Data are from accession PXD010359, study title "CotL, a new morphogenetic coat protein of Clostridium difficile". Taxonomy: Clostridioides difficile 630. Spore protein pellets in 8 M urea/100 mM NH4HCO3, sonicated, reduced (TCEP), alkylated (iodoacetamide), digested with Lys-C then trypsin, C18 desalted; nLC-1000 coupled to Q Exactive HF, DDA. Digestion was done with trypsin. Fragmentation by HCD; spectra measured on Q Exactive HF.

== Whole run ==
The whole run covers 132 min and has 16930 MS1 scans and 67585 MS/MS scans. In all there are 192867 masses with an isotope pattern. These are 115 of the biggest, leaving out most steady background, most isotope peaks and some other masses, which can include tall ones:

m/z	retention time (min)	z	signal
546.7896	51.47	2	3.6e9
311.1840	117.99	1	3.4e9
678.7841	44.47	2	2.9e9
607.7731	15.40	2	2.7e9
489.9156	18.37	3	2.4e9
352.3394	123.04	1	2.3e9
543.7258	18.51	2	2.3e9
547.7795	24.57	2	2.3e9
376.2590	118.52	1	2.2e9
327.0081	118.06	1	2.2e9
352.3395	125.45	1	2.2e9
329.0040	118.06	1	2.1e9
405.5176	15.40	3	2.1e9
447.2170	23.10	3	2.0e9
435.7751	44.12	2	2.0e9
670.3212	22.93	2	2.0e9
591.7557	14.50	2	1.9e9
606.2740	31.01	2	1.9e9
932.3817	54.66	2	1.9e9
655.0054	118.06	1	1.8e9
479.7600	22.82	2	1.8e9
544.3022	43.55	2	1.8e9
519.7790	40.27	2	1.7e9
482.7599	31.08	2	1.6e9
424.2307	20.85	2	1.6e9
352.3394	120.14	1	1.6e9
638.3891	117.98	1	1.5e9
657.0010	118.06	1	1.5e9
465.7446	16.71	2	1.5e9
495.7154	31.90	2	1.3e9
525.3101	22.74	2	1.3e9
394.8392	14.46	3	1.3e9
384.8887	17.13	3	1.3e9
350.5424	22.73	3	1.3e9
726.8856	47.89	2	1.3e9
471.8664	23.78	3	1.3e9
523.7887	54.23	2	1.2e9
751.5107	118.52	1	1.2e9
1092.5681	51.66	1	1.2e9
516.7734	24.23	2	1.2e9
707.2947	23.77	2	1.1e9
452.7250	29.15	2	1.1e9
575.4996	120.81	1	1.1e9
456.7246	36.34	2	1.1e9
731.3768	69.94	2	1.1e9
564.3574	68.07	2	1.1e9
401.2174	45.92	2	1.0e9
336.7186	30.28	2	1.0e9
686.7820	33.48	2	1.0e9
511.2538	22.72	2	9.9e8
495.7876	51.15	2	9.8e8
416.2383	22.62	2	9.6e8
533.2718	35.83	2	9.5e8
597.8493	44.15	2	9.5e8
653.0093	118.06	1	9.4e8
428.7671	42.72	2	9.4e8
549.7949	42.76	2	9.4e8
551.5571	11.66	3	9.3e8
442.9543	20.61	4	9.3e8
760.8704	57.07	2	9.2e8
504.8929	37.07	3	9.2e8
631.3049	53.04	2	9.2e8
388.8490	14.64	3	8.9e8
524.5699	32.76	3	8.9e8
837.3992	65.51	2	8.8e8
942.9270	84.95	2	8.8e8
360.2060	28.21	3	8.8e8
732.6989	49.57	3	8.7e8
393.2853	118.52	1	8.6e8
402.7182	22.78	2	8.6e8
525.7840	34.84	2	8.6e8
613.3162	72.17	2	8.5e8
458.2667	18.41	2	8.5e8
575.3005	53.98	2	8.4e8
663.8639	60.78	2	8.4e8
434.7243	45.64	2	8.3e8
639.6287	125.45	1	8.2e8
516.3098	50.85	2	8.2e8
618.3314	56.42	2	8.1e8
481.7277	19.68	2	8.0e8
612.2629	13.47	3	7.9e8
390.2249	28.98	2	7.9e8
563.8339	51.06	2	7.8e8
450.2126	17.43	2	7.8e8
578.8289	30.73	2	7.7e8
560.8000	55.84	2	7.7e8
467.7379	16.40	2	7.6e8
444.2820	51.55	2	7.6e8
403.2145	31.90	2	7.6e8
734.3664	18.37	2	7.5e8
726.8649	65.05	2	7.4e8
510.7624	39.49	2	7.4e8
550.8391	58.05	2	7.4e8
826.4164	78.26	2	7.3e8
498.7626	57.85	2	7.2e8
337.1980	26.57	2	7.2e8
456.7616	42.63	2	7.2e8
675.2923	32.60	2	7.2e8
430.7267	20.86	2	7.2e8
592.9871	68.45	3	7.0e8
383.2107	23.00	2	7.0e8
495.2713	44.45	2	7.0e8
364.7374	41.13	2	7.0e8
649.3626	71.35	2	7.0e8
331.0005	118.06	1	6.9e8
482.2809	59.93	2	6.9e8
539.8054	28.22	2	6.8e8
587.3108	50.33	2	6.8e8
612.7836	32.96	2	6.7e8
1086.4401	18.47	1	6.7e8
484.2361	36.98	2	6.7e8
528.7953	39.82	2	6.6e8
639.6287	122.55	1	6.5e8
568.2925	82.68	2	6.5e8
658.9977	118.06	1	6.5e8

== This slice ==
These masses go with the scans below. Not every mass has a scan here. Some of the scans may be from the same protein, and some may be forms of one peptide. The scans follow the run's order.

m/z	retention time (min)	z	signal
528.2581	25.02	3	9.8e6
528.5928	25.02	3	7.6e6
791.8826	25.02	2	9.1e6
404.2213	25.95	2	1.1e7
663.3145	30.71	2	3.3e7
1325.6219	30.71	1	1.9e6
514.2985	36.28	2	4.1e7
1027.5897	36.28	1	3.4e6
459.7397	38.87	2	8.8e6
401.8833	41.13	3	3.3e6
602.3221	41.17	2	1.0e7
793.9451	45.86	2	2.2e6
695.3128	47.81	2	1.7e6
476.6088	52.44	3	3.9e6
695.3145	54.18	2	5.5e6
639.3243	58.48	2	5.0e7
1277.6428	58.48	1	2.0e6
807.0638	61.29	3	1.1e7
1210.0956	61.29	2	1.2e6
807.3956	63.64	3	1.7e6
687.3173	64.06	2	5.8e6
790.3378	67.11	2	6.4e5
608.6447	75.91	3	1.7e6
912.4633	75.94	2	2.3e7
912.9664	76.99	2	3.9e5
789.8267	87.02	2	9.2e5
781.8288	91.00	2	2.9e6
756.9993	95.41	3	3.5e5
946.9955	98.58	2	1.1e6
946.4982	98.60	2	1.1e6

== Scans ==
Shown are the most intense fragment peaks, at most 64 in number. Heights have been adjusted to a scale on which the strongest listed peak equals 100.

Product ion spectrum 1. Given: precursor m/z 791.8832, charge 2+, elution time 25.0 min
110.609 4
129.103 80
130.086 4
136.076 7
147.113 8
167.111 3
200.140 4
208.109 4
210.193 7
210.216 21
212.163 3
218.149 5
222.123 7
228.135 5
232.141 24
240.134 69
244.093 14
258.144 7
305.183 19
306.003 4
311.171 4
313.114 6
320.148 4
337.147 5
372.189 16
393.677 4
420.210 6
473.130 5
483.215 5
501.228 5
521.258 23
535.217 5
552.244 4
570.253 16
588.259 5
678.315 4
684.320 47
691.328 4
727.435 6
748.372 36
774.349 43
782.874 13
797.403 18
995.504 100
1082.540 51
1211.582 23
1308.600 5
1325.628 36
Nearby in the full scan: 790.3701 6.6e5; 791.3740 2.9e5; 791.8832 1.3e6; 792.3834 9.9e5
Assignment: EKNESPTIYTDSAK
Confidence: 0.99
Close rivals: -
Assigned peaks: 147.113 -> y1; 218.149 -> y2; 305.183 -> y3; 420.210 -> y4; 521.258 -> y5; 684.320 -> y6; 797.403 -> y7; 995.504 -> y9; 1082.540 -> y10; 1211.582 -> y11; 1325.628 -> y12; 258.144 -> b2; 372.189 -> b3; 501.228 -> b4; 588.259 -> b5; 129.103 -> y1-H2O; 130.086 -> y1-NH3; 200.140 -> y2-H2O; 1308.600 -> y12-NH3; 240.134 -> b2-H2O; 483.215 -> b4-H2O; 570.253 -> b5-H2O; 782.874 -> precursor-H2O 2+; 244.093 -> internal-NE; 691.328 -> internal-PTIYTD; 136.076 -> immonium Y

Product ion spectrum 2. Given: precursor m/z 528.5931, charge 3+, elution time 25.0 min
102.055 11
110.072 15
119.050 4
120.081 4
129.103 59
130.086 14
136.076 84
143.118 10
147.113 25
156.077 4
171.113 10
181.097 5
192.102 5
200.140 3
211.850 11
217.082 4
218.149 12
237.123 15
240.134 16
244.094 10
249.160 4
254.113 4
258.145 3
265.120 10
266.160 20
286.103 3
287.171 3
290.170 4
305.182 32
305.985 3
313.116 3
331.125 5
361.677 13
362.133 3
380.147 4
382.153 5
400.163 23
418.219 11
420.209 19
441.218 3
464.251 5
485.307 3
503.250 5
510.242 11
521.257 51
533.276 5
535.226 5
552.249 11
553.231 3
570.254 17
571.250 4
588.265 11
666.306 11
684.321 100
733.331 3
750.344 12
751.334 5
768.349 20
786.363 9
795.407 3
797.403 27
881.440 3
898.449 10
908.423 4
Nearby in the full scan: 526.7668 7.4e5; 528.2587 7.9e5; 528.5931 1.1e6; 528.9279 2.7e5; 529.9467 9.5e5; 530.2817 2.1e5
Assignment: EKNESPTIYTDSAK at M+1
Confidence: 0.99
Close rivals: -
Assigned peaks: 147.113 -> y1; 218.149 -> y2; 305.182 -> y3; 420.209 -> y4; 521.257 -> y5; 684.321 -> y6; 797.403 -> y7; 898.449 -> y8; 258.145 -> b2; 588.265 -> b5; 786.363 -> b7; 129.103 -> y1-H2O; 130.086 -> y1-NH3; 200.140 -> y2-H2O; 287.171 -> y3-H2O; 503.250 -> y5-H2O; 666.306 -> y6-H2O; 240.134 -> b2-H2O; 570.254 -> b5-H2O; 768.349 -> b7-H2O; 881.440 -> b8-H2O; 441.218 -> b8-H2O 2+; 102.055 -> a1; 217.082 -> internal-ES; 237.123 -> internal-YT-CO; 244.094 -> internal-NE; 265.120 -> internal-YT; 313.116 -> internal-NES-H2O; 331.125 -> internal-NES; 362.133 -> internal-YTD-H2O; 380.147 -> internal-YTD; 136.076 -> immonium Y

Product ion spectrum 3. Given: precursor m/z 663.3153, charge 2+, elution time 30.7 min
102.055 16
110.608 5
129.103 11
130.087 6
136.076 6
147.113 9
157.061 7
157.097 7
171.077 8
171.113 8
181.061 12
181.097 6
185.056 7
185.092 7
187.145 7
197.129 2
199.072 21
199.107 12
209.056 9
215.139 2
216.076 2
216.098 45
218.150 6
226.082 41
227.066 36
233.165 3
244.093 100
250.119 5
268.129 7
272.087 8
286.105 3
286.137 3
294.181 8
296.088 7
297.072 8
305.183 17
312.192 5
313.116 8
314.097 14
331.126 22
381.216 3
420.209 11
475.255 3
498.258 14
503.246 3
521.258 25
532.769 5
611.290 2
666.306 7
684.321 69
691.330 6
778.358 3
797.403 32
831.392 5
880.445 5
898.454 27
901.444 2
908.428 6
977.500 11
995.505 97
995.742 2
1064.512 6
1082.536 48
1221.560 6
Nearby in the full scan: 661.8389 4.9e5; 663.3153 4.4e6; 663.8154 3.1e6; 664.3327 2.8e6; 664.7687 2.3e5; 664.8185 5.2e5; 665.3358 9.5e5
Against scan 1, the neutral mass is about 257.14 Da lighter. Shared peaks include that scan's y2, y3, y4, y5, y6, y7, y9 and y10. Shifted by that mass: that scan's b4 to 244.093 (b2 here), b5 to 331.126 (b3 here).
Assignment: NESPTIYTDSAK
Confidence: 0.99
Close rivals: -
Assigned peaks: 147.113 -> y1; 218.150 -> y2; 305.183 -> y3; 420.209 -> y4; 521.258 -> y5; 684.321 -> y6; 797.403 -> y7; 898.454 -> y8; 995.505 -> y9; 498.258 -> y9 2+; 1082.536 -> y10; 244.093 -> b2; 331.126 -> b3; 129.103 -> y1-H2O; 130.087 -> y1-NH3; 503.246 -> y5-H2O; 666.306 -> y6-H2O; 880.445 -> y8-H2O; 977.500 -> y9-H2O; 532.769 -> y10-H2O 2+; 226.082 -> b2-H2O; 227.066 -> b2-NH3; 313.116 -> b3-H2O; 314.097 -> b3-NH3; 216.098 -> a2; 157.097 -> internal-SP-CO; 171.113 -> internal-PT-CO; 181.097 -> internal-PT-H2O; 185.092 -> internal-SP; 187.145 -> internal-TI-CO; 197.129 -> internal-TI-H2O; 199.107 -> internal-PT; 215.139 -> internal-TI; 294.181 -> internal-PTI-H2O; 312.192 -> internal-PTI; 475.255 -> internal-PTIY; 691.330 -> internal-PTIYTD; 102.055 -> immonium E; 136.076 -> immonium Y

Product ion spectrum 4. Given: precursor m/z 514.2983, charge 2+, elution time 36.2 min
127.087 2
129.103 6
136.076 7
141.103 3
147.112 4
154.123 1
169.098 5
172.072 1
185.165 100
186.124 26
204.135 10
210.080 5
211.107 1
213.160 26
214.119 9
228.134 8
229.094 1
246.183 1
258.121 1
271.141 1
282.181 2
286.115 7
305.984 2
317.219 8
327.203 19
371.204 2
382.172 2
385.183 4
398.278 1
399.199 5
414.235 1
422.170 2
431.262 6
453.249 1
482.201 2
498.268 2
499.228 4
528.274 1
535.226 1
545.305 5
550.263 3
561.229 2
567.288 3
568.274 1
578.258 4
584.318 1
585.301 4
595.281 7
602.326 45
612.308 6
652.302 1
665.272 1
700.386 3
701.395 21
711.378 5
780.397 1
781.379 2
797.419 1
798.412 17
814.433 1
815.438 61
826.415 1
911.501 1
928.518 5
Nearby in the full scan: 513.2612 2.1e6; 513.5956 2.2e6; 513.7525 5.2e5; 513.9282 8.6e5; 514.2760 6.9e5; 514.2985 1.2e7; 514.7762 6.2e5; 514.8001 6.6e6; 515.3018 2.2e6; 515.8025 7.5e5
Assignment: VINVGNNLGK
Confidence: 0.99
Close rivals: -
Assigned peaks: 147.112 -> y1; 204.135 -> y2; 317.219 -> y3; 431.262 -> y4; 545.305 -> y5; 602.326 -> y6; 701.395 -> y7; 815.438 -> y8; 928.518 -> y9; 213.160 -> b2; 327.203 -> b3; 711.378 -> b7; 129.103 -> y1-H2O; 186.124 -> y2-H2O; 414.235 -> y4-NH3; 528.274 -> y5-NH3; 585.301 -> y6-NH3; 798.412 -> y8-NH3; 911.501 -> y9-NH3; 185.165 -> a2; 172.072 -> internal-GN; 214.119 -> internal-NV; 228.134 -> internal-IN; 229.094 -> internal-NN; 271.141 -> internal-NVG; 286.115 -> internal-GNN; 385.183 -> internal-NVGN; 399.199 -> internal-GNNL

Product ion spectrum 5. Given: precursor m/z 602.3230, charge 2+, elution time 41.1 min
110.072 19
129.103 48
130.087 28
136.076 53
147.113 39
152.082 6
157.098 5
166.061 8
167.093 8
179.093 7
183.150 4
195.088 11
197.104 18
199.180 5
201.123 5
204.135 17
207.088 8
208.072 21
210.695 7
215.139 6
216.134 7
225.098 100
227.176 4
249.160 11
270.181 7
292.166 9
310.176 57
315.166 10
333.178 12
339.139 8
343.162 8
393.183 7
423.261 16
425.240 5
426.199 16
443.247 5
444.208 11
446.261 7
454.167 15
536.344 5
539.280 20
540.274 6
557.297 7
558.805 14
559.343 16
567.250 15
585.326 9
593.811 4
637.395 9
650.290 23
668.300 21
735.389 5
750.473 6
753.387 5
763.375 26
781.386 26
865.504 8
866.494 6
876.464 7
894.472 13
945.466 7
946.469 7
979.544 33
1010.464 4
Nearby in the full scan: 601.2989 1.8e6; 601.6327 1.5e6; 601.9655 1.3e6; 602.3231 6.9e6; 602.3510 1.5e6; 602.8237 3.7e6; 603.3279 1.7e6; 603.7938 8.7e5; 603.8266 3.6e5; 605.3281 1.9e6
Assignment: SHNDITIIYK
Confidence: 0.99
Close rivals: -
Assigned peaks: 147.113 -> y1; 310.176 -> y2; 423.261 -> y3; 536.344 -> y4; 637.395 -> y5; 750.473 -> y6; 865.504 -> y7; 979.544 -> y8; 558.805 -> y9 2+; 225.098 -> b2; 339.139 -> b3; 454.167 -> b4; 567.250 -> b5; 668.300 -> b6; 781.386 -> b7; 894.472 -> b8; 129.103 -> y1-H2O; 130.087 -> y1-NH3; 292.166 -> y2-H2O; 207.088 -> b2-H2O; 650.290 -> b6-H2O; 763.375 -> b7-H2O; 876.464 -> b8-H2O; 197.104 -> a2; 753.387 -> a7; 593.811 -> precursor-NH3 2+; 199.180 -> internal-II-CO; 215.139 -> internal-IT; 227.176 -> internal-II; 343.162 -> internal-NDI; 443.247 -> internal-DITI; 444.208 -> internal-NDIT; 110.072 -> immonium H; 136.076 -> immonium Y

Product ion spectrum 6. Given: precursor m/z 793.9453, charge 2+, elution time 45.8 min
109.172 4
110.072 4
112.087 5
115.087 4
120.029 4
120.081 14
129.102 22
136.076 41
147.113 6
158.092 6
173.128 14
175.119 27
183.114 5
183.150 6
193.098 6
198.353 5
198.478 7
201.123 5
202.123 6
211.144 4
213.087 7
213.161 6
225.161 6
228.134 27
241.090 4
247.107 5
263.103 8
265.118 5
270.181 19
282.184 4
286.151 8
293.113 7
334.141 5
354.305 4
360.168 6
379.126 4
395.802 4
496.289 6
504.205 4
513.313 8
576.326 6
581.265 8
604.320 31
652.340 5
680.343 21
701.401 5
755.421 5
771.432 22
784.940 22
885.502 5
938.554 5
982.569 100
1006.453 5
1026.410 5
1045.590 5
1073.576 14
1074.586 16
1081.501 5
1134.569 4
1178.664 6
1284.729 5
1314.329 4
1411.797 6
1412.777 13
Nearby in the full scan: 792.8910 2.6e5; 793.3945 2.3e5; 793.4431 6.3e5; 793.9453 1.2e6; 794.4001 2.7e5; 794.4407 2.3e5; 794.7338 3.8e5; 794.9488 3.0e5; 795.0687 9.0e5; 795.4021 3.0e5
Assignment: LNYGRPIASTPIAGR at M+1
Confidence: 0.80
Close rivals: -
Assigned peaks: 175.119 -> y1; 513.313 -> y5; 701.401 -> y7; 982.569 -> y10; 228.134 -> b2; 604.320 -> b5; 885.502 -> b8; 1073.576 -> b10; 158.092 -> y1-NH3; 286.151 -> y3-NH3; 496.289 -> y5-NH3; 1178.664 -> y12-NH3; 576.326 -> a5; 183.150 -> internal-PI-CO; 211.144 -> internal-PI; 282.184 -> internal-PIA; 112.087 -> immonium R-NH3; 136.076 -> immonium Y; 1074.586 -> b10 iso1

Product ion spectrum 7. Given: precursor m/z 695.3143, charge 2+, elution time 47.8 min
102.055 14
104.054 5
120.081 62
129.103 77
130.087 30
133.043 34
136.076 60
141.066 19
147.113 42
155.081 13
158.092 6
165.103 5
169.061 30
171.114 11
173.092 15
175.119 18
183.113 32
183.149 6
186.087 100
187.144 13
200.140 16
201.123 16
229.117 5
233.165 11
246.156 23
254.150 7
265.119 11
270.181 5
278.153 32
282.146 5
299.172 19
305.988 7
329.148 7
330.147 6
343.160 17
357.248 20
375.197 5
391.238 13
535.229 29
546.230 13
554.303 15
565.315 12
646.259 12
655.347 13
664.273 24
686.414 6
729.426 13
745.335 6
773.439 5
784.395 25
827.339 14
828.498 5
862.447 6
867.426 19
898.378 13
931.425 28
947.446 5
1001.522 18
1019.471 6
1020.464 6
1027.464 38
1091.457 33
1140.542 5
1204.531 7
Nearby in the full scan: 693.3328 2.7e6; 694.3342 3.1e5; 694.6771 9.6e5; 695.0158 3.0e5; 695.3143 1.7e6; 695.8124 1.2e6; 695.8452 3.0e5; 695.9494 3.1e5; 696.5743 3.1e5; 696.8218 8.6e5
Assignment: ANIC(cam)M(ox)ETYIMK
Confidence: 0.99
Close rivals: -
Assigned peaks: 147.113 -> y1; 278.153 -> y2; 391.238 -> y3; 554.303 -> y4; 655.347 -> y5; 784.395 -> y6; 931.425 -> y7; 1091.457 -> y8; 546.230 -> y8 2+; 1204.531 -> y9; 186.087 -> b2; 299.172 -> b3; 129.103 -> y1-H2O; 130.087 -> y1-NH3; 867.426 -> y7-CH4SO; 1027.464 -> y8-CH4SO; 1140.542 -> y9-CH4SO; 169.061 -> b2-NH3; 282.146 -> b3-NH3; 158.092 -> a2; 102.055 -> immonium E; 104.054 -> immonium M; 133.043 -> immonium C(cam); 136.076 -> immonium Y

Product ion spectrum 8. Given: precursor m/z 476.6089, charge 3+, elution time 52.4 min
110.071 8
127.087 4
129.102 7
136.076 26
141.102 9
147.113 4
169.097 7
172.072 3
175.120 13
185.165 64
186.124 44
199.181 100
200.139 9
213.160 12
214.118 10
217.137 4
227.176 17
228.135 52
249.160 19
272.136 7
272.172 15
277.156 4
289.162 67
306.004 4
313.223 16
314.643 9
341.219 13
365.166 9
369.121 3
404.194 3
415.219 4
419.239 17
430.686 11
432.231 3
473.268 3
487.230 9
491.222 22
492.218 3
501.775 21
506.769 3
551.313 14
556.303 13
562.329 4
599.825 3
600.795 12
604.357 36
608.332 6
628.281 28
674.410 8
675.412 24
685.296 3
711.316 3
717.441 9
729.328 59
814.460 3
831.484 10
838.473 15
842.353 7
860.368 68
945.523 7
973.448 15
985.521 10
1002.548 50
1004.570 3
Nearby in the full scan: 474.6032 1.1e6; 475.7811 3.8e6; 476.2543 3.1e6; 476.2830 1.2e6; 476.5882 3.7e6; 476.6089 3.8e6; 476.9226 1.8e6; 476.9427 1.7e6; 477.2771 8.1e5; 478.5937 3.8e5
Compared with scan 4, the neutral mass is about 400.22 Da heavier. The peaks in common include scan 4's b2. Shifted by that mass: that scan's y2 to 604.357 (y5 here), y3 to 717.441 (y6 here), y4 to 831.484 (y7 here), y5 to 945.523 (y8 here), y6 to 1002.548 (y9 here).
Assignment: VINVGNNLGKFPR
Confidence: 0.99
Close rivals: -
Assigned peaks: 175.120 -> y1; 272.172 -> y2; 419.239 -> y3; 604.357 -> y5; 717.441 -> y6; 831.484 -> y7; 945.523 -> y8; 473.268 -> y8 2+; 1002.548 -> y9; 501.775 -> y9 2+; 551.313 -> y10 2+; 608.332 -> y11 2+; 213.160 -> b2; 814.460 -> y7-NH3; 985.521 -> y9-NH3; 599.825 -> y11-NH3 2+; 185.165 -> a2
Probable second peptide in the scan: LIGGLIMTHSDNR/3 at m/z 476.25, with 227.176 -> b2; 289.162 -> y2; 341.219 -> b4; 491.222 -> y4; 628.281 -> y5; 729.328 -> y6; 860.368 -> y7; 973.448 -> y8

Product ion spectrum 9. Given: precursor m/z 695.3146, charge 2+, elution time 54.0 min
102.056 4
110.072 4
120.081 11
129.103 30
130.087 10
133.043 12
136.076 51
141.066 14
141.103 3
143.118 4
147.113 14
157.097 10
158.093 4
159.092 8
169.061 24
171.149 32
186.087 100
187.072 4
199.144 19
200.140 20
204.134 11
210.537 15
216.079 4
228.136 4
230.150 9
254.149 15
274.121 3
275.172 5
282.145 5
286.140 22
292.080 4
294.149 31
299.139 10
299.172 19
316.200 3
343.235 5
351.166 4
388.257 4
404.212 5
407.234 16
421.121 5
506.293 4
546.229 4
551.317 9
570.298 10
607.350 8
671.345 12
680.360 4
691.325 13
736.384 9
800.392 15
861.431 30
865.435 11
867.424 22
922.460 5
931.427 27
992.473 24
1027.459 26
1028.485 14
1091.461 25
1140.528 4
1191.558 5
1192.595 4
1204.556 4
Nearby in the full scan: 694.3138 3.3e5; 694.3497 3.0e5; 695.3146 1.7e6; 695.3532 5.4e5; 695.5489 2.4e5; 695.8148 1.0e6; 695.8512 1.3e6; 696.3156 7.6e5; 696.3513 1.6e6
The same precursor as scan 7, but 6 min later. A modification may sit on another residue here, which would move the fragments between the two sites. Recurring here: scan 7's b2, b3, y1, y7, y8, y8 2+ and y9.
Assignment: ANIC(cam)METYIM(ox)K
Confidence: 0.99
Close rivals: -
Assigned peaks: 147.113 -> y1; 294.149 -> y2; 407.234 -> y3; 570.298 -> y4; 671.345 -> y5; 800.392 -> y6; 931.427 -> y7; 1091.461 -> y8; 546.229 -> y8 2+; 1204.556 -> y9; 186.087 -> b2; 299.172 -> b3; 129.103 -> y1-H2O; 130.087 -> y1-NH3; 230.150 -> y2-CH4SO; 343.235 -> y3-CH4SO; 607.350 -> y5-CH4SO; 736.384 -> y6-CH4SO; 1027.459 -> y8-CH4SO; 169.061 -> b2-NH3; 282.145 -> b3-NH3; 158.093 -> a2; 200.140 -> internal-NI-CO; 228.136 -> internal-NI; 274.121 -> internal-IC(cam); 292.080 -> internal-C(cam)M; 421.121 -> internal-C(cam)ME; 102.056 -> immonium E; 133.043 -> immonium C(cam); 136.076 -> immonium Y
Probable second peptide in the scan: VGEIMGISAEAGEK/2 at m/z 695.85, with 157.097 -> b2; 286.140 -> b3; 691.325 -> y7; 861.431 -> y9; 992.473 -> y10

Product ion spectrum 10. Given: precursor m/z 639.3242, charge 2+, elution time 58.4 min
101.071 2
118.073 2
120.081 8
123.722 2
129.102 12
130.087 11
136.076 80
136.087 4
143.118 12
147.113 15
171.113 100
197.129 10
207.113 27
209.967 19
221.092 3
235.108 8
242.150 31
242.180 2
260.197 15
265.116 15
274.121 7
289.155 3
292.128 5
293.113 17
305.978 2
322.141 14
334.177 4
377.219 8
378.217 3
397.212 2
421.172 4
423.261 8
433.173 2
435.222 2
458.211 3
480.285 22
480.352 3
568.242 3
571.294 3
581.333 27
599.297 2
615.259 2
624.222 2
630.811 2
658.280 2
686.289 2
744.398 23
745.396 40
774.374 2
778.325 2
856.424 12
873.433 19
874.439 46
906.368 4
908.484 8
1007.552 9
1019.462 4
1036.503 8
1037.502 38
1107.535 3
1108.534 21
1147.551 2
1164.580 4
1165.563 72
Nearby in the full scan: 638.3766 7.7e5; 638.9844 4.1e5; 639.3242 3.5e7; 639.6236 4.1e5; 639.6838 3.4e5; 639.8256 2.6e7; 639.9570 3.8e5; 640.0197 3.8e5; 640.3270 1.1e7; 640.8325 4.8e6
Assignment: IGAYEYTGYLK
Confidence: 0.99
Close rivals: -
Assigned peaks: 147.113 -> y1; 260.197 -> y2; 423.261 -> y3; 480.285 -> y4; 581.333 -> y5; 744.398 -> y6; 873.433 -> y7; 1036.503 -> y8; 1107.535 -> y9; 1164.580 -> y10; 171.113 -> b2; 242.150 -> b3; 129.102 -> y1-H2O; 130.087 -> y1-NH3; 856.424 -> y7-NH3; 1019.462 -> y8-NH3; 1147.551 -> y10-NH3; 143.118 -> a2; 630.811 -> precursor-NH3 2+; 207.113 -> internal-AY-CO; 221.092 -> internal-GY; 235.108 -> internal-AY; 265.116 -> internal-YT; 292.128 -> internal-GAY; 293.113 -> internal-YE; 322.141 -> internal-YTG; 334.177 -> internal-GYL; 421.172 -> internal-GAYE; 435.222 -> internal-TGYL; 136.076 -> immonium Y

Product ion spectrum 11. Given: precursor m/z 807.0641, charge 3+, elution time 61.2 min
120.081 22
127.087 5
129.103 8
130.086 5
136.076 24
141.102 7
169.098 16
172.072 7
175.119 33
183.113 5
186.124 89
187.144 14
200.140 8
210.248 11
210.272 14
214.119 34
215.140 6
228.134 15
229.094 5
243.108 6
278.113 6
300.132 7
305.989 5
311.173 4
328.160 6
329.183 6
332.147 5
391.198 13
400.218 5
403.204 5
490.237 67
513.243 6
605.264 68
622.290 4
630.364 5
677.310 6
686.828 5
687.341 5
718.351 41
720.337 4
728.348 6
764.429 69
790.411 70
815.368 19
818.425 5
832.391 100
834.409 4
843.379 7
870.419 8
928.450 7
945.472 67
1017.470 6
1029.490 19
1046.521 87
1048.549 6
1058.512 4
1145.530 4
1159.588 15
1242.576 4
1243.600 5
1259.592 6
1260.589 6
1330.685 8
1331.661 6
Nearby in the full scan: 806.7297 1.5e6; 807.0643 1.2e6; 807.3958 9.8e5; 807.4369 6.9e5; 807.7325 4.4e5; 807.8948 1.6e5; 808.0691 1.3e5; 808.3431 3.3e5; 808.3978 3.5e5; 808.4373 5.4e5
Assignment: NVNNANKDFAGNLTLNLDSNNR at M+1
Confidence: 0.99
Close rivals: -
Assigned peaks: 175.119 -> y1; 403.204 -> y3; 490.237 -> y4; 605.264 -> y5; 718.351 -> y6; 832.391 -> y7; 945.472 -> y8; 1046.521 -> y9; 1159.588 -> y10; 1330.685 -> y12; 214.119 -> b2; 328.160 -> b3; 513.243 -> b5; 870.419 -> b8; 1017.470 -> b9; 1145.530 -> b11; 1259.592 -> b12; 686.828 -> b13 2+; 815.368 -> y7-NH3; 928.450 -> y8-NH3; 1029.490 -> y9-NH3; 728.348 -> b14-H2O 2+; 186.124 -> a2; 172.072 -> internal-GN; 187.144 -> internal-LT-CO; 200.140 -> internal-NL-CO; 215.140 -> internal-LT; 228.134 -> internal-NL; 229.094 -> internal-NN; 243.108 -> internal-AGN; 300.132 -> internal-NNA; 311.173 -> internal-NLT-H2O; 329.183 -> internal-NLT; 391.198 -> internal-KDF; 120.081 -> immonium F; 1260.589 -> b12 iso1

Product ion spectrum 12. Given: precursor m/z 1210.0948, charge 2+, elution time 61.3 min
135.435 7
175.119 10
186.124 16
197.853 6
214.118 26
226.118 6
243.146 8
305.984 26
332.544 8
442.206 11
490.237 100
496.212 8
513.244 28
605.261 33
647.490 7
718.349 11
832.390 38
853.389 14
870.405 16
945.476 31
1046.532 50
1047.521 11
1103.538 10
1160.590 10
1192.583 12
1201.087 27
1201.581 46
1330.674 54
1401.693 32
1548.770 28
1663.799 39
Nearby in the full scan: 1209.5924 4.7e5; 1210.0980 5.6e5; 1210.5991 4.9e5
Assignment: NVNNANKDFAGNLTLNLDSNNR at M+1
Confidence: 0.99
Close rivals: -
Assigned peaks: 175.119 -> y1; 490.237 -> y4; 605.261 -> y5; 718.349 -> y6; 832.390 -> y7; 945.476 -> y8; 1046.532 -> y9; 1330.674 -> y12; 1401.693 -> y13; 1548.770 -> y14; 1663.799 -> y15; 214.118 -> b2; 442.206 -> b4; 513.244 -> b5; 870.405 -> b8; 496.212 -> b5-NH3; 853.389 -> b8-NH3; 186.124 -> a2; 1201.087 -> precursor-NH3 2+; 243.146 -> internal-NK; 1201.581 -> precursor-NH3 2+ iso1

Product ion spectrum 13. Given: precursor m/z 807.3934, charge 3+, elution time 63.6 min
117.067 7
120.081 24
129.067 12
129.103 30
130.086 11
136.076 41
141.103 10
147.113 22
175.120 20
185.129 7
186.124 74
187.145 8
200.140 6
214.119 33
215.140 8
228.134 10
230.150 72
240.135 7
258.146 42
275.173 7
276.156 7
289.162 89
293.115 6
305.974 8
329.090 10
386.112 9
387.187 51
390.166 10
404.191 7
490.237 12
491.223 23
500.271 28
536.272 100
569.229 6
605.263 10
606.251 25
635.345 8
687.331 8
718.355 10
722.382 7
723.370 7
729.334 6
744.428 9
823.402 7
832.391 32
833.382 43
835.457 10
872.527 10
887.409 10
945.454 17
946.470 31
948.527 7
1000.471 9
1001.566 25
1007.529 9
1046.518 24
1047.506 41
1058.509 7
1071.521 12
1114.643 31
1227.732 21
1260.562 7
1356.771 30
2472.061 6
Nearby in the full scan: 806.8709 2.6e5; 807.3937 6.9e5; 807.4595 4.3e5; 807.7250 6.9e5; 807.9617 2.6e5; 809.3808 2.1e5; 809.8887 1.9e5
Assignment: NVNNANKDFAGNLTLNLDSN(deam)NR at M+1
Confidence: 0.70
Close rivals: NVNNANKDFAGNLTLN(deam)LDSNNR at M+1 0.15
Assigned peaks for the leading candidate: 175.120 -> y1; 289.162 -> y2; 404.191 -> y3; 491.223 -> y4; 606.251 -> y5; 833.382 -> y7; 946.470 -> y8; 1047.506 -> y9; 1046.518 -> y19 2+; 214.119 -> b2; 945.454 -> y17-NH3 2+; 186.124 -> a2; 120.081 -> immonium F

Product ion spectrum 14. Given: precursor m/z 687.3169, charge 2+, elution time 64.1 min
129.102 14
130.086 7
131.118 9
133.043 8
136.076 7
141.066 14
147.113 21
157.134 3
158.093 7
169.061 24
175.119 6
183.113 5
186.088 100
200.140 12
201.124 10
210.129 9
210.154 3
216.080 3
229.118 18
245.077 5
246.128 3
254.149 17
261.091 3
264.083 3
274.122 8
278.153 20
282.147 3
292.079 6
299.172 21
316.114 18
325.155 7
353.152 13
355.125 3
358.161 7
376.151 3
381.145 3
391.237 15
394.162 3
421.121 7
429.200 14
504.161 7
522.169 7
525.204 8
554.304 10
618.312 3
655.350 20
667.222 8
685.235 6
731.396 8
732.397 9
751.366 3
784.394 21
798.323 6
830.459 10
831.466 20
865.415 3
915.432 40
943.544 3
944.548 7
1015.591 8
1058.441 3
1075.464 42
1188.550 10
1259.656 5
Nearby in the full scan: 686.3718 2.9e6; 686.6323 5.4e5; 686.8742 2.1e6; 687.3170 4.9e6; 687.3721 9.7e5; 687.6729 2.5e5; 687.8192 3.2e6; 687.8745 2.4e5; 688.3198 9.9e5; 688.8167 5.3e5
Relative to scan 7, the neutral mass is about 15.99 Da lighter. Shared peaks include scan 7's b2, b3, y1, y2, y3, y4, y5 and y6. Moved by the same mass: that scan's y7 to 915.432, y8 to 1075.464, y9 to 1188.550.
Assignment: ANIC(cam)METYIMK
Confidence: 0.99
Close rivals: -
Assigned peaks: 147.113 -> y1; 278.153 -> y2; 391.237 -> y3; 554.304 -> y4; 655.350 -> y5; 784.394 -> y6; 915.432 -> y7; 1075.464 -> y8; 1188.550 -> y9; 186.088 -> b2; 299.172 -> b3; 129.102 -> y1-H2O; 130.086 -> y1-NH3; 1058.441 -> y8-NH3; 169.061 -> b2-NH3; 282.147 -> b3-NH3; 158.093 -> a2; 246.128 -> internal-IC(cam)-CO; 261.091 -> internal-ME; 264.083 -> internal-C(cam)M-CO; 274.122 -> internal-IC(cam); 292.079 -> internal-C(cam)M; 376.151 -> internal-ETY-H2O; 394.162 -> internal-ETY; 421.121 -> internal-C(cam)ME; 522.169 -> internal-C(cam)MET; 525.204 -> internal-METY; 133.043 -> immonium C(cam); 136.076 -> immonium Y

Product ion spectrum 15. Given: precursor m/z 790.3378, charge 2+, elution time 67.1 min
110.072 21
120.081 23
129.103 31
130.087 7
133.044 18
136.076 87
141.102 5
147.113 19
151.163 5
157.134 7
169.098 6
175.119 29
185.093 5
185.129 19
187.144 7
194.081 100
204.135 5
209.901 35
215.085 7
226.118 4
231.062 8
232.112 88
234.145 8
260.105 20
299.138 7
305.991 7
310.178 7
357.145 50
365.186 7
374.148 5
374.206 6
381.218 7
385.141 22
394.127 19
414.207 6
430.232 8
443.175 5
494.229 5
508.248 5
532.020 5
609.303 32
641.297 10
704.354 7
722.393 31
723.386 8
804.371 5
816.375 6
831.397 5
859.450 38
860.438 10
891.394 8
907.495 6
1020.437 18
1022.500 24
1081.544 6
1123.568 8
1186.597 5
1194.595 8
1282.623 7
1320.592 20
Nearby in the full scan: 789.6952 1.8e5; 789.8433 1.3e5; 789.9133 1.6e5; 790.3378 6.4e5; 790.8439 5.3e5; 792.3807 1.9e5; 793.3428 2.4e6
Assignment: C(cam)VNSVESYFEMSK
Confidence: 0.90
Close rivals: -
Assigned peaks: 147.113 -> y1; 234.145 -> y2; 365.186 -> y3; 494.229 -> y4; 641.297 -> y5; 804.371 -> y6; 891.394 -> y7; 1020.437 -> y8; 1320.592 -> y11; 260.105 -> b2; 374.148 -> b3; 129.103 -> y1-H2O; 130.087 -> y1-NH3; 443.175 -> b4-H2O; 133.044 -> a1; 232.112 -> a2; 120.081 -> immonium F; 136.076 -> immonium Y

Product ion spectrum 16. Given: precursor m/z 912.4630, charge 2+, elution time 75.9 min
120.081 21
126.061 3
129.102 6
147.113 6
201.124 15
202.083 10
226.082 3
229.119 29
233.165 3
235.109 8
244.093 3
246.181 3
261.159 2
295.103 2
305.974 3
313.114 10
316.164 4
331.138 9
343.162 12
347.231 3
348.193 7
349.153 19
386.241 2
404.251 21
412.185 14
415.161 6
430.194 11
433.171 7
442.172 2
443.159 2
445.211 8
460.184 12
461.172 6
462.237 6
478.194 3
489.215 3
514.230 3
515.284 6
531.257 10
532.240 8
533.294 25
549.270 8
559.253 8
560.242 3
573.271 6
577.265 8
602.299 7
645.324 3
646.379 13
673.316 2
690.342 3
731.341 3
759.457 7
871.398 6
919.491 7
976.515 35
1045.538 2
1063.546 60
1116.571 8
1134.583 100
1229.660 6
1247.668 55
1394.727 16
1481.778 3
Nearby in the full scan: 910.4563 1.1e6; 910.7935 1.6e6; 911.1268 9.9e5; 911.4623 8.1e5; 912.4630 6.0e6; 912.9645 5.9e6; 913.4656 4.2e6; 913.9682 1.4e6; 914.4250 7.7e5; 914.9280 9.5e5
Assignment: VENSFIASGC(cam)LIEGTVK
Confidence: 0.99
Close rivals: -
Assigned peaks: 147.113 -> y1; 246.181 -> y2; 347.231 -> y3; 404.251 -> y4; 533.294 -> y5; 646.379 -> y6; 759.457 -> y7; 919.491 -> y8; 976.515 -> y9; 1063.546 -> y10; 1134.583 -> y11; 1247.668 -> y12; 1394.727 -> y13; 1481.778 -> y14; 229.119 -> b2; 343.162 -> b3; 430.194 -> b4; 577.265 -> b5; 690.342 -> b6; 129.102 -> y1-H2O; 386.241 -> y4-H2O; 515.284 -> y5-H2O; 1045.538 -> y10-H2O; 1116.571 -> y11-H2O; 1229.660 -> y12-H2O; 412.185 -> b4-H2O; 559.253 -> b5-H2O; 560.242 -> b5-NH3; 673.316 -> b6-NH3; 201.124 -> a2; 549.270 -> a5; 202.083 -> internal-NS; 226.082 -> internal-EN-H2O; 233.165 -> internal-FI-CO; 235.109 -> internal-SF; 244.093 -> internal-EN; 261.159 -> internal-FI; 331.138 -> internal-NSF-H2O; 348.193 -> internal-SFI; 349.153 -> internal-NSF; 462.237 -> internal-NSFI; 478.194 -> internal-ENSF; 120.081 -> immonium F

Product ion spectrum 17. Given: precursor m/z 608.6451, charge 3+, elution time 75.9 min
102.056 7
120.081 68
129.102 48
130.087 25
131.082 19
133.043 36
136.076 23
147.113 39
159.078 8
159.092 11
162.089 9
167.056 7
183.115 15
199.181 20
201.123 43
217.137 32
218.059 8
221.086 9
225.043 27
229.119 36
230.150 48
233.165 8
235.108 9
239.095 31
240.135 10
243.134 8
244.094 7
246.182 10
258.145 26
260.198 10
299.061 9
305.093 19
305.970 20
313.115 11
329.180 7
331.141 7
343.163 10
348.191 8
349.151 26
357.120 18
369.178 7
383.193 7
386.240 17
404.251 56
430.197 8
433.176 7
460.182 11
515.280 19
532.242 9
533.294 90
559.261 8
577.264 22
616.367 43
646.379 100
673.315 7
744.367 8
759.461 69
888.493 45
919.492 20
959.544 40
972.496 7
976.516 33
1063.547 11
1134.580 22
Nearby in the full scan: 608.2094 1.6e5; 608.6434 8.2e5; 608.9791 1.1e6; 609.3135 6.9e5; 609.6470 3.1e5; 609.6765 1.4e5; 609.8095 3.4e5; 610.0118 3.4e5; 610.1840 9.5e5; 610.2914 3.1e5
Same neutral mass as scan 16, in a different charge state and at about the same time. The peaks in common include that scan's y4, y5, y6, y7, y8, y9, y10 and y11.
Assignment: VENSFIASGC(cam)LIEGTVK
Confidence: 0.99
Close rivals: -
Assigned peaks: 147.113 -> y1; 246.182 -> y2; 404.251 -> y4; 533.294 -> y5; 646.379 -> y6; 759.461 -> y7; 919.492 -> y8; 976.516 -> y9; 1063.547 -> y10; 1134.580 -> y11; 229.119 -> b2; 343.163 -> b3; 430.197 -> b4; 577.264 -> b5; 129.102 -> y1-H2O; 130.087 -> y1-NH3; 386.240 -> y4-H2O; 515.280 -> y5-H2O; 258.145 -> y5-H2O 2+; 673.315 -> b6-NH3; 201.123 -> a2; 131.082 -> internal-AS-CO; 159.078 -> internal-AS; 218.059 -> internal-GC(cam); 235.108 -> internal-SF; 243.134 -> internal-IE; 244.094 -> internal-EN; 305.093 -> internal-SGC(cam); 331.141 -> internal-NSF-H2O; 348.191 -> internal-SFI; 349.151 -> internal-NSF; 102.056 -> immonium E; 120.081 -> immonium F; 133.043 -> immonium C(cam)

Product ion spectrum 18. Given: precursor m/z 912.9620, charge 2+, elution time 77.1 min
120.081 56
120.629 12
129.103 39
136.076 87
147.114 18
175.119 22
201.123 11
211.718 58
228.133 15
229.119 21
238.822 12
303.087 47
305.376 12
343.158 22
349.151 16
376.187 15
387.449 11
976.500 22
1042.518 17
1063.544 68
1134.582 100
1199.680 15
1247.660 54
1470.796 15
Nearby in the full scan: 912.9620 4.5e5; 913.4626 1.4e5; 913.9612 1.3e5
Assignment: VENSFIASGC(cam)LIEGTVK at M+1
Confidence: 0.90
Close rivals: -
Assigned peaks: 147.114 -> y1; 976.500 -> y9; 1063.544 -> y10; 1134.582 -> y11; 1247.660 -> y12; 229.119 -> b2; 343.158 -> b3; 129.103 -> y1-H2O; 201.123 -> a2; 349.151 -> internal-NSF; 120.081 -> immonium F

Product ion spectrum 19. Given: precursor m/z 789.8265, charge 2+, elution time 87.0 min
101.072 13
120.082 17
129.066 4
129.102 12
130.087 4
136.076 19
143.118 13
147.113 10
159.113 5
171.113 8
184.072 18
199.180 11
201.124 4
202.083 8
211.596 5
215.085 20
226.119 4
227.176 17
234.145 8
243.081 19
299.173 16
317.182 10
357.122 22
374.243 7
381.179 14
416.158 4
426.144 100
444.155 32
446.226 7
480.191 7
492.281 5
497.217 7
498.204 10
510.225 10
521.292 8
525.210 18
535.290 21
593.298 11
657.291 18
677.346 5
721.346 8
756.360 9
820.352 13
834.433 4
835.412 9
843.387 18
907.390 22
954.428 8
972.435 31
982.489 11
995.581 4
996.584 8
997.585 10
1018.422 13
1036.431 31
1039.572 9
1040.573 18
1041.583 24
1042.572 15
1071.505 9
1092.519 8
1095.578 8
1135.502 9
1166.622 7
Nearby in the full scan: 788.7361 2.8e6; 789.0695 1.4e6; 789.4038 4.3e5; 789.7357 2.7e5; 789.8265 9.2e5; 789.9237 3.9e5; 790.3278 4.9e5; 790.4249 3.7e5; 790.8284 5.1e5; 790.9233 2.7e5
Assignment: C(pyrocam)VNSVESYFEM(ox)SK
Confidence: 0.75
Close rivals: -
Assigned peaks: 147.113 -> y1; 234.145 -> y2; 381.179 -> y3; 510.225 -> y4; 657.291 -> y5; 820.352 -> y6; 907.390 -> y7; 1036.431 -> y8; 1135.502 -> y9; 243.081 -> b2; 357.122 -> b3; 444.155 -> b4; 129.102 -> y1-H2O; 130.087 -> y1-NH3; 317.182 -> y3-CH4SO; 446.226 -> y4-CH4SO; 593.298 -> y5-CH4SO; 756.360 -> y6-CH4SO; 843.387 -> y7-CH4SO; 972.435 -> y8-CH4SO; 1018.422 -> y8-H2O; 1071.505 -> y9-CH4SO; 426.144 -> b4-H2O; 525.210 -> b5-H2O; 215.085 -> a2; 416.158 -> a4; 184.072 -> internal-NS-H2O; 202.083 -> internal-NS; 120.082 -> immonium F; 136.076 -> immonium Y

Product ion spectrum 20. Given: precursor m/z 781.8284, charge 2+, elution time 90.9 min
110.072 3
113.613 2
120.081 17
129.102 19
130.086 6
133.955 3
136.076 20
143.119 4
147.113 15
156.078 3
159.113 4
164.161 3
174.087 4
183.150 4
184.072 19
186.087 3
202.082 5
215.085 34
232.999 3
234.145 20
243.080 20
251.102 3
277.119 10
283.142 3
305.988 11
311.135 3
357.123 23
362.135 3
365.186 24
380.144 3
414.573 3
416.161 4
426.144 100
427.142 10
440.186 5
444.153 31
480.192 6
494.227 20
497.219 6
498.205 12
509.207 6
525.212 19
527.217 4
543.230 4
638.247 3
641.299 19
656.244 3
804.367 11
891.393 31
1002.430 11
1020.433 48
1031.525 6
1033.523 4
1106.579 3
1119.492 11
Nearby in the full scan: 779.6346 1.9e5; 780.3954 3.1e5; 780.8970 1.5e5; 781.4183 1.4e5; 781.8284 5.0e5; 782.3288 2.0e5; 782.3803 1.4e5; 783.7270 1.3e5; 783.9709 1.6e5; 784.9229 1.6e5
Against scan 15, the neutral mass is about 17.02 Da lighter. The peaks in common include that scan's y1, y2, y3, y4, y5, y6, y7 and y8. Moved by the same mass: scan 15's b2 to 243.080, b3 to 357.123.
Assignment: C(pyrocam)VNSVESYFEMSK
Confidence: 0.75
Close rivals: -
Assigned peaks: 147.113 -> y1; 234.145 -> y2; 365.186 -> y3; 494.227 -> y4; 641.299 -> y5; 804.367 -> y6; 891.393 -> y7; 1020.433 -> y8; 1119.492 -> y9; 243.080 -> b2; 357.123 -> b3; 444.153 -> b4; 543.230 -> b5; 129.102 -> y1-H2O; 130.086 -> y1-NH3; 1002.430 -> y8-H2O; 426.144 -> b4-H2O; 525.212 -> b5-H2O; 215.085 -> a2; 416.161 -> a4; 174.087 -> internal-NS-CO; 184.072 -> internal-NS-H2O; 202.082 -> internal-NS; 251.102 -> internal-SY; 277.119 -> internal-FE; 362.135 -> internal-ESY-H2O; 380.144 -> internal-ESY; 527.217 -> internal-ESYF; 120.081 -> immonium F; 136.076 -> immonium Y

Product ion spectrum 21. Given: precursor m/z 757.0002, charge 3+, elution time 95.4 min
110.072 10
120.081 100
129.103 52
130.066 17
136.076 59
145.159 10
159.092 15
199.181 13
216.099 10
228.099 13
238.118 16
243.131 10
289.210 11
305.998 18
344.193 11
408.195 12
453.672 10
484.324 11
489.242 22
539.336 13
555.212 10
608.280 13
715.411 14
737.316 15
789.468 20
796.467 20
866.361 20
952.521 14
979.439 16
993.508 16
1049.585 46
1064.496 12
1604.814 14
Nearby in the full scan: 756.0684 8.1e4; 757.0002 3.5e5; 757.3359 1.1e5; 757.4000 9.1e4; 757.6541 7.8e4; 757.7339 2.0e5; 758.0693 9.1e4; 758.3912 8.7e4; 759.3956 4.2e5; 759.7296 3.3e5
Assignment: GNYC(cam)YLEEFIIEEAENM(ox)K at M+1
Confidence: 0.90
Close rivals: -
Assigned peaks: 408.195 -> y3; 608.280 -> y5; 737.316 -> y6; 866.361 -> y7; 979.439 -> y8; 129.103 -> y1-H2O; 344.193 -> y3-CH4SO; 120.081 -> immonium F; 136.076 -> immonium Y

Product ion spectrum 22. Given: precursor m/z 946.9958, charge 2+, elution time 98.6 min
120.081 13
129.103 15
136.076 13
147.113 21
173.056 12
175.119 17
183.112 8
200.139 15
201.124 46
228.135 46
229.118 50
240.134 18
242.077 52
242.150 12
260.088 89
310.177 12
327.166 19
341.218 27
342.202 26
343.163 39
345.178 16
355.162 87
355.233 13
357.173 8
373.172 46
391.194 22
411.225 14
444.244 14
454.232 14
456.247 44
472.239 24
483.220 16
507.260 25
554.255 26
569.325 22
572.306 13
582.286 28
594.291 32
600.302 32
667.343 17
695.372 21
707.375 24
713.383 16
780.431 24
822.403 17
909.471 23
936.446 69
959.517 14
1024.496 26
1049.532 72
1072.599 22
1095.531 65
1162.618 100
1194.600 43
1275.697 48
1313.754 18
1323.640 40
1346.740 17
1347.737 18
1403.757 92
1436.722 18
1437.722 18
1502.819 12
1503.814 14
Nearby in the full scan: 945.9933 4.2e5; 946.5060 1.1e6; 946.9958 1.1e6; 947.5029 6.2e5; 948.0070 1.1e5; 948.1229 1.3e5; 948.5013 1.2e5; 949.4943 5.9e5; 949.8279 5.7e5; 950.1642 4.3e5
Assignment: DLLNLEVADELLYSER at M+1
Confidence: 0.90
Close rivals: -
Assigned peaks: 175.119 -> y1; 391.194 -> y3; 554.255 -> y4; 667.343 -> y5; 780.431 -> y6; 909.471 -> y7; 1024.496 -> y8; 1095.531 -> y9; 1194.600 -> y10; 1323.640 -> y11; 1436.722 -> y12; 229.118 -> b2; 342.202 -> b3; 456.247 -> b4; 569.325 -> b5; 201.124 -> a2; 341.218 -> internal-LLN; 136.076 -> immonium Y; 1437.722 -> y12 iso1

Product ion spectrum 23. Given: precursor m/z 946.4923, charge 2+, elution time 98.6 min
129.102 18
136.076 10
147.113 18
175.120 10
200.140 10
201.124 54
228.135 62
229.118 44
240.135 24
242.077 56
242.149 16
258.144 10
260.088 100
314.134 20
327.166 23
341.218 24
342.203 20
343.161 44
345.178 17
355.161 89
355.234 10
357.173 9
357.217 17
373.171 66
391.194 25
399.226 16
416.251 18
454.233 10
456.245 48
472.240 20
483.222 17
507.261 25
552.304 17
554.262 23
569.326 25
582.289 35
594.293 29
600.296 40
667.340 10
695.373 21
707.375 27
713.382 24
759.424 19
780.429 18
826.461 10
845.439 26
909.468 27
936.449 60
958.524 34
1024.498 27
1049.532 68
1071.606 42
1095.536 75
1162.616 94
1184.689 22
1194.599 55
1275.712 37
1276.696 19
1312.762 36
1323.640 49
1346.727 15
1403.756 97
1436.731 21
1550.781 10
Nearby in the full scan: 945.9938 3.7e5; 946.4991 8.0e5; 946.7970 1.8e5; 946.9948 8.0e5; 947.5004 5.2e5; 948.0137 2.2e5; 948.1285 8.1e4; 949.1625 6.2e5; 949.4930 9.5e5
Assignment: DLLNLEVADELLYSER
Confidence: 0.90
Close rivals: -
Assigned peaks: 175.120 -> y1; 391.194 -> y3; 554.262 -> y4; 667.340 -> y5; 780.429 -> y6; 909.468 -> y7; 1024.498 -> y8; 1095.536 -> y9; 1194.599 -> y10; 1323.640 -> y11; 1436.731 -> y12; 1550.781 -> y13; 229.118 -> b2; 342.203 -> b3; 456.245 -> b4; 569.326 -> b5; 552.304 -> b5-NH3; 201.124 -> a2; 341.218 -> internal-LLN; 136.076 -> immonium Y

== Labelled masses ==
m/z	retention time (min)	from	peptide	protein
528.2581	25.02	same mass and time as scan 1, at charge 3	EKNESPTIYTDSAK	glgD
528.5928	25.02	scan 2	EKNESPTIYTDSAK at M+1	glgD
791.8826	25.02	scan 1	EKNESPTIYTDSAK	glgD
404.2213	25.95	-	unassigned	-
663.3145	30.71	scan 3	NESPTIYTDSAK	glgD
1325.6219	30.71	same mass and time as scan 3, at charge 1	NESPTIYTDSAK	glgD
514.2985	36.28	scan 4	VINVGNNLGK	glgD
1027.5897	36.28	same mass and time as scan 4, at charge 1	VINVGNNLGK	glgD
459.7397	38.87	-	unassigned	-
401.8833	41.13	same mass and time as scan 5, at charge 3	SHNDITIIYK	glgD
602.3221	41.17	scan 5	SHNDITIIYK	glgD
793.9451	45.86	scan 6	LNYGRPIASTPIAGR at M+1 (uncertain)	glgD, if the peptide is right
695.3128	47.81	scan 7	ANIC(cam)M(ox)ETYIMK	glgD
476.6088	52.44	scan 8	VINVGNNLGKFPR	glgD
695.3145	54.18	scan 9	ANIC(cam)METYIM(ox)K	glgD
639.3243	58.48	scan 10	IGAYEYTGYLK	glgD
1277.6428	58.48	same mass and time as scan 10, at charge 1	IGAYEYTGYLK	glgD
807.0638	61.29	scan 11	NVNNANKDFAGNLTLNLDSNNR at M+1	glgD
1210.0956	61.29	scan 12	NVNNANKDFAGNLTLNLDSNNR at M+1	glgD
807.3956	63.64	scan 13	NVNNANKDFAGNLTLNLDSN(deam)NR at M+1 (uncertain)	glgD
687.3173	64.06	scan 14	ANIC(cam)METYIMK	glgD
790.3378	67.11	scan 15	C(cam)VNSVESYFEMSK	glgD
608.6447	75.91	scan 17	VENSFIASGC(cam)LIEGTVK	glgD
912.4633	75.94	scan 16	VENSFIASGC(cam)LIEGTVK	glgD
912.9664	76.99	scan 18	VENSFIASGC(cam)LIEGTVK at M+1	glgD
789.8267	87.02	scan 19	C(pyrocam)VNSVESYFEM(ox)SK (uncertain)	glgD, if the peptide is right
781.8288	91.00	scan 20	C(pyrocam)VNSVESYFEMSK (uncertain)	glgD, if the peptide is right
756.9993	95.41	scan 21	GNYC(cam)YLEEFIIEEAENM(ox)K at M+1	glgD
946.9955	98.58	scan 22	DLLNLEVADELLYSER at M+1	glgD
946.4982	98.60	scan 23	DLLNLEVADELLYSER	glgD

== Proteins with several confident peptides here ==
- Scans 1, 2, 3, 4, 5, 7, 8, 9, 10, 11, 12, 13, 14, 15, 16, 17, 18, 21, 22 and 23: 12 peptides of Glycogen biosynthesis protein (glgD, Q18A80). These scans cover residues 147-202, 217-274 and 280-310 of its 376 residues. Scans 6, 19 and 20 may belong here too.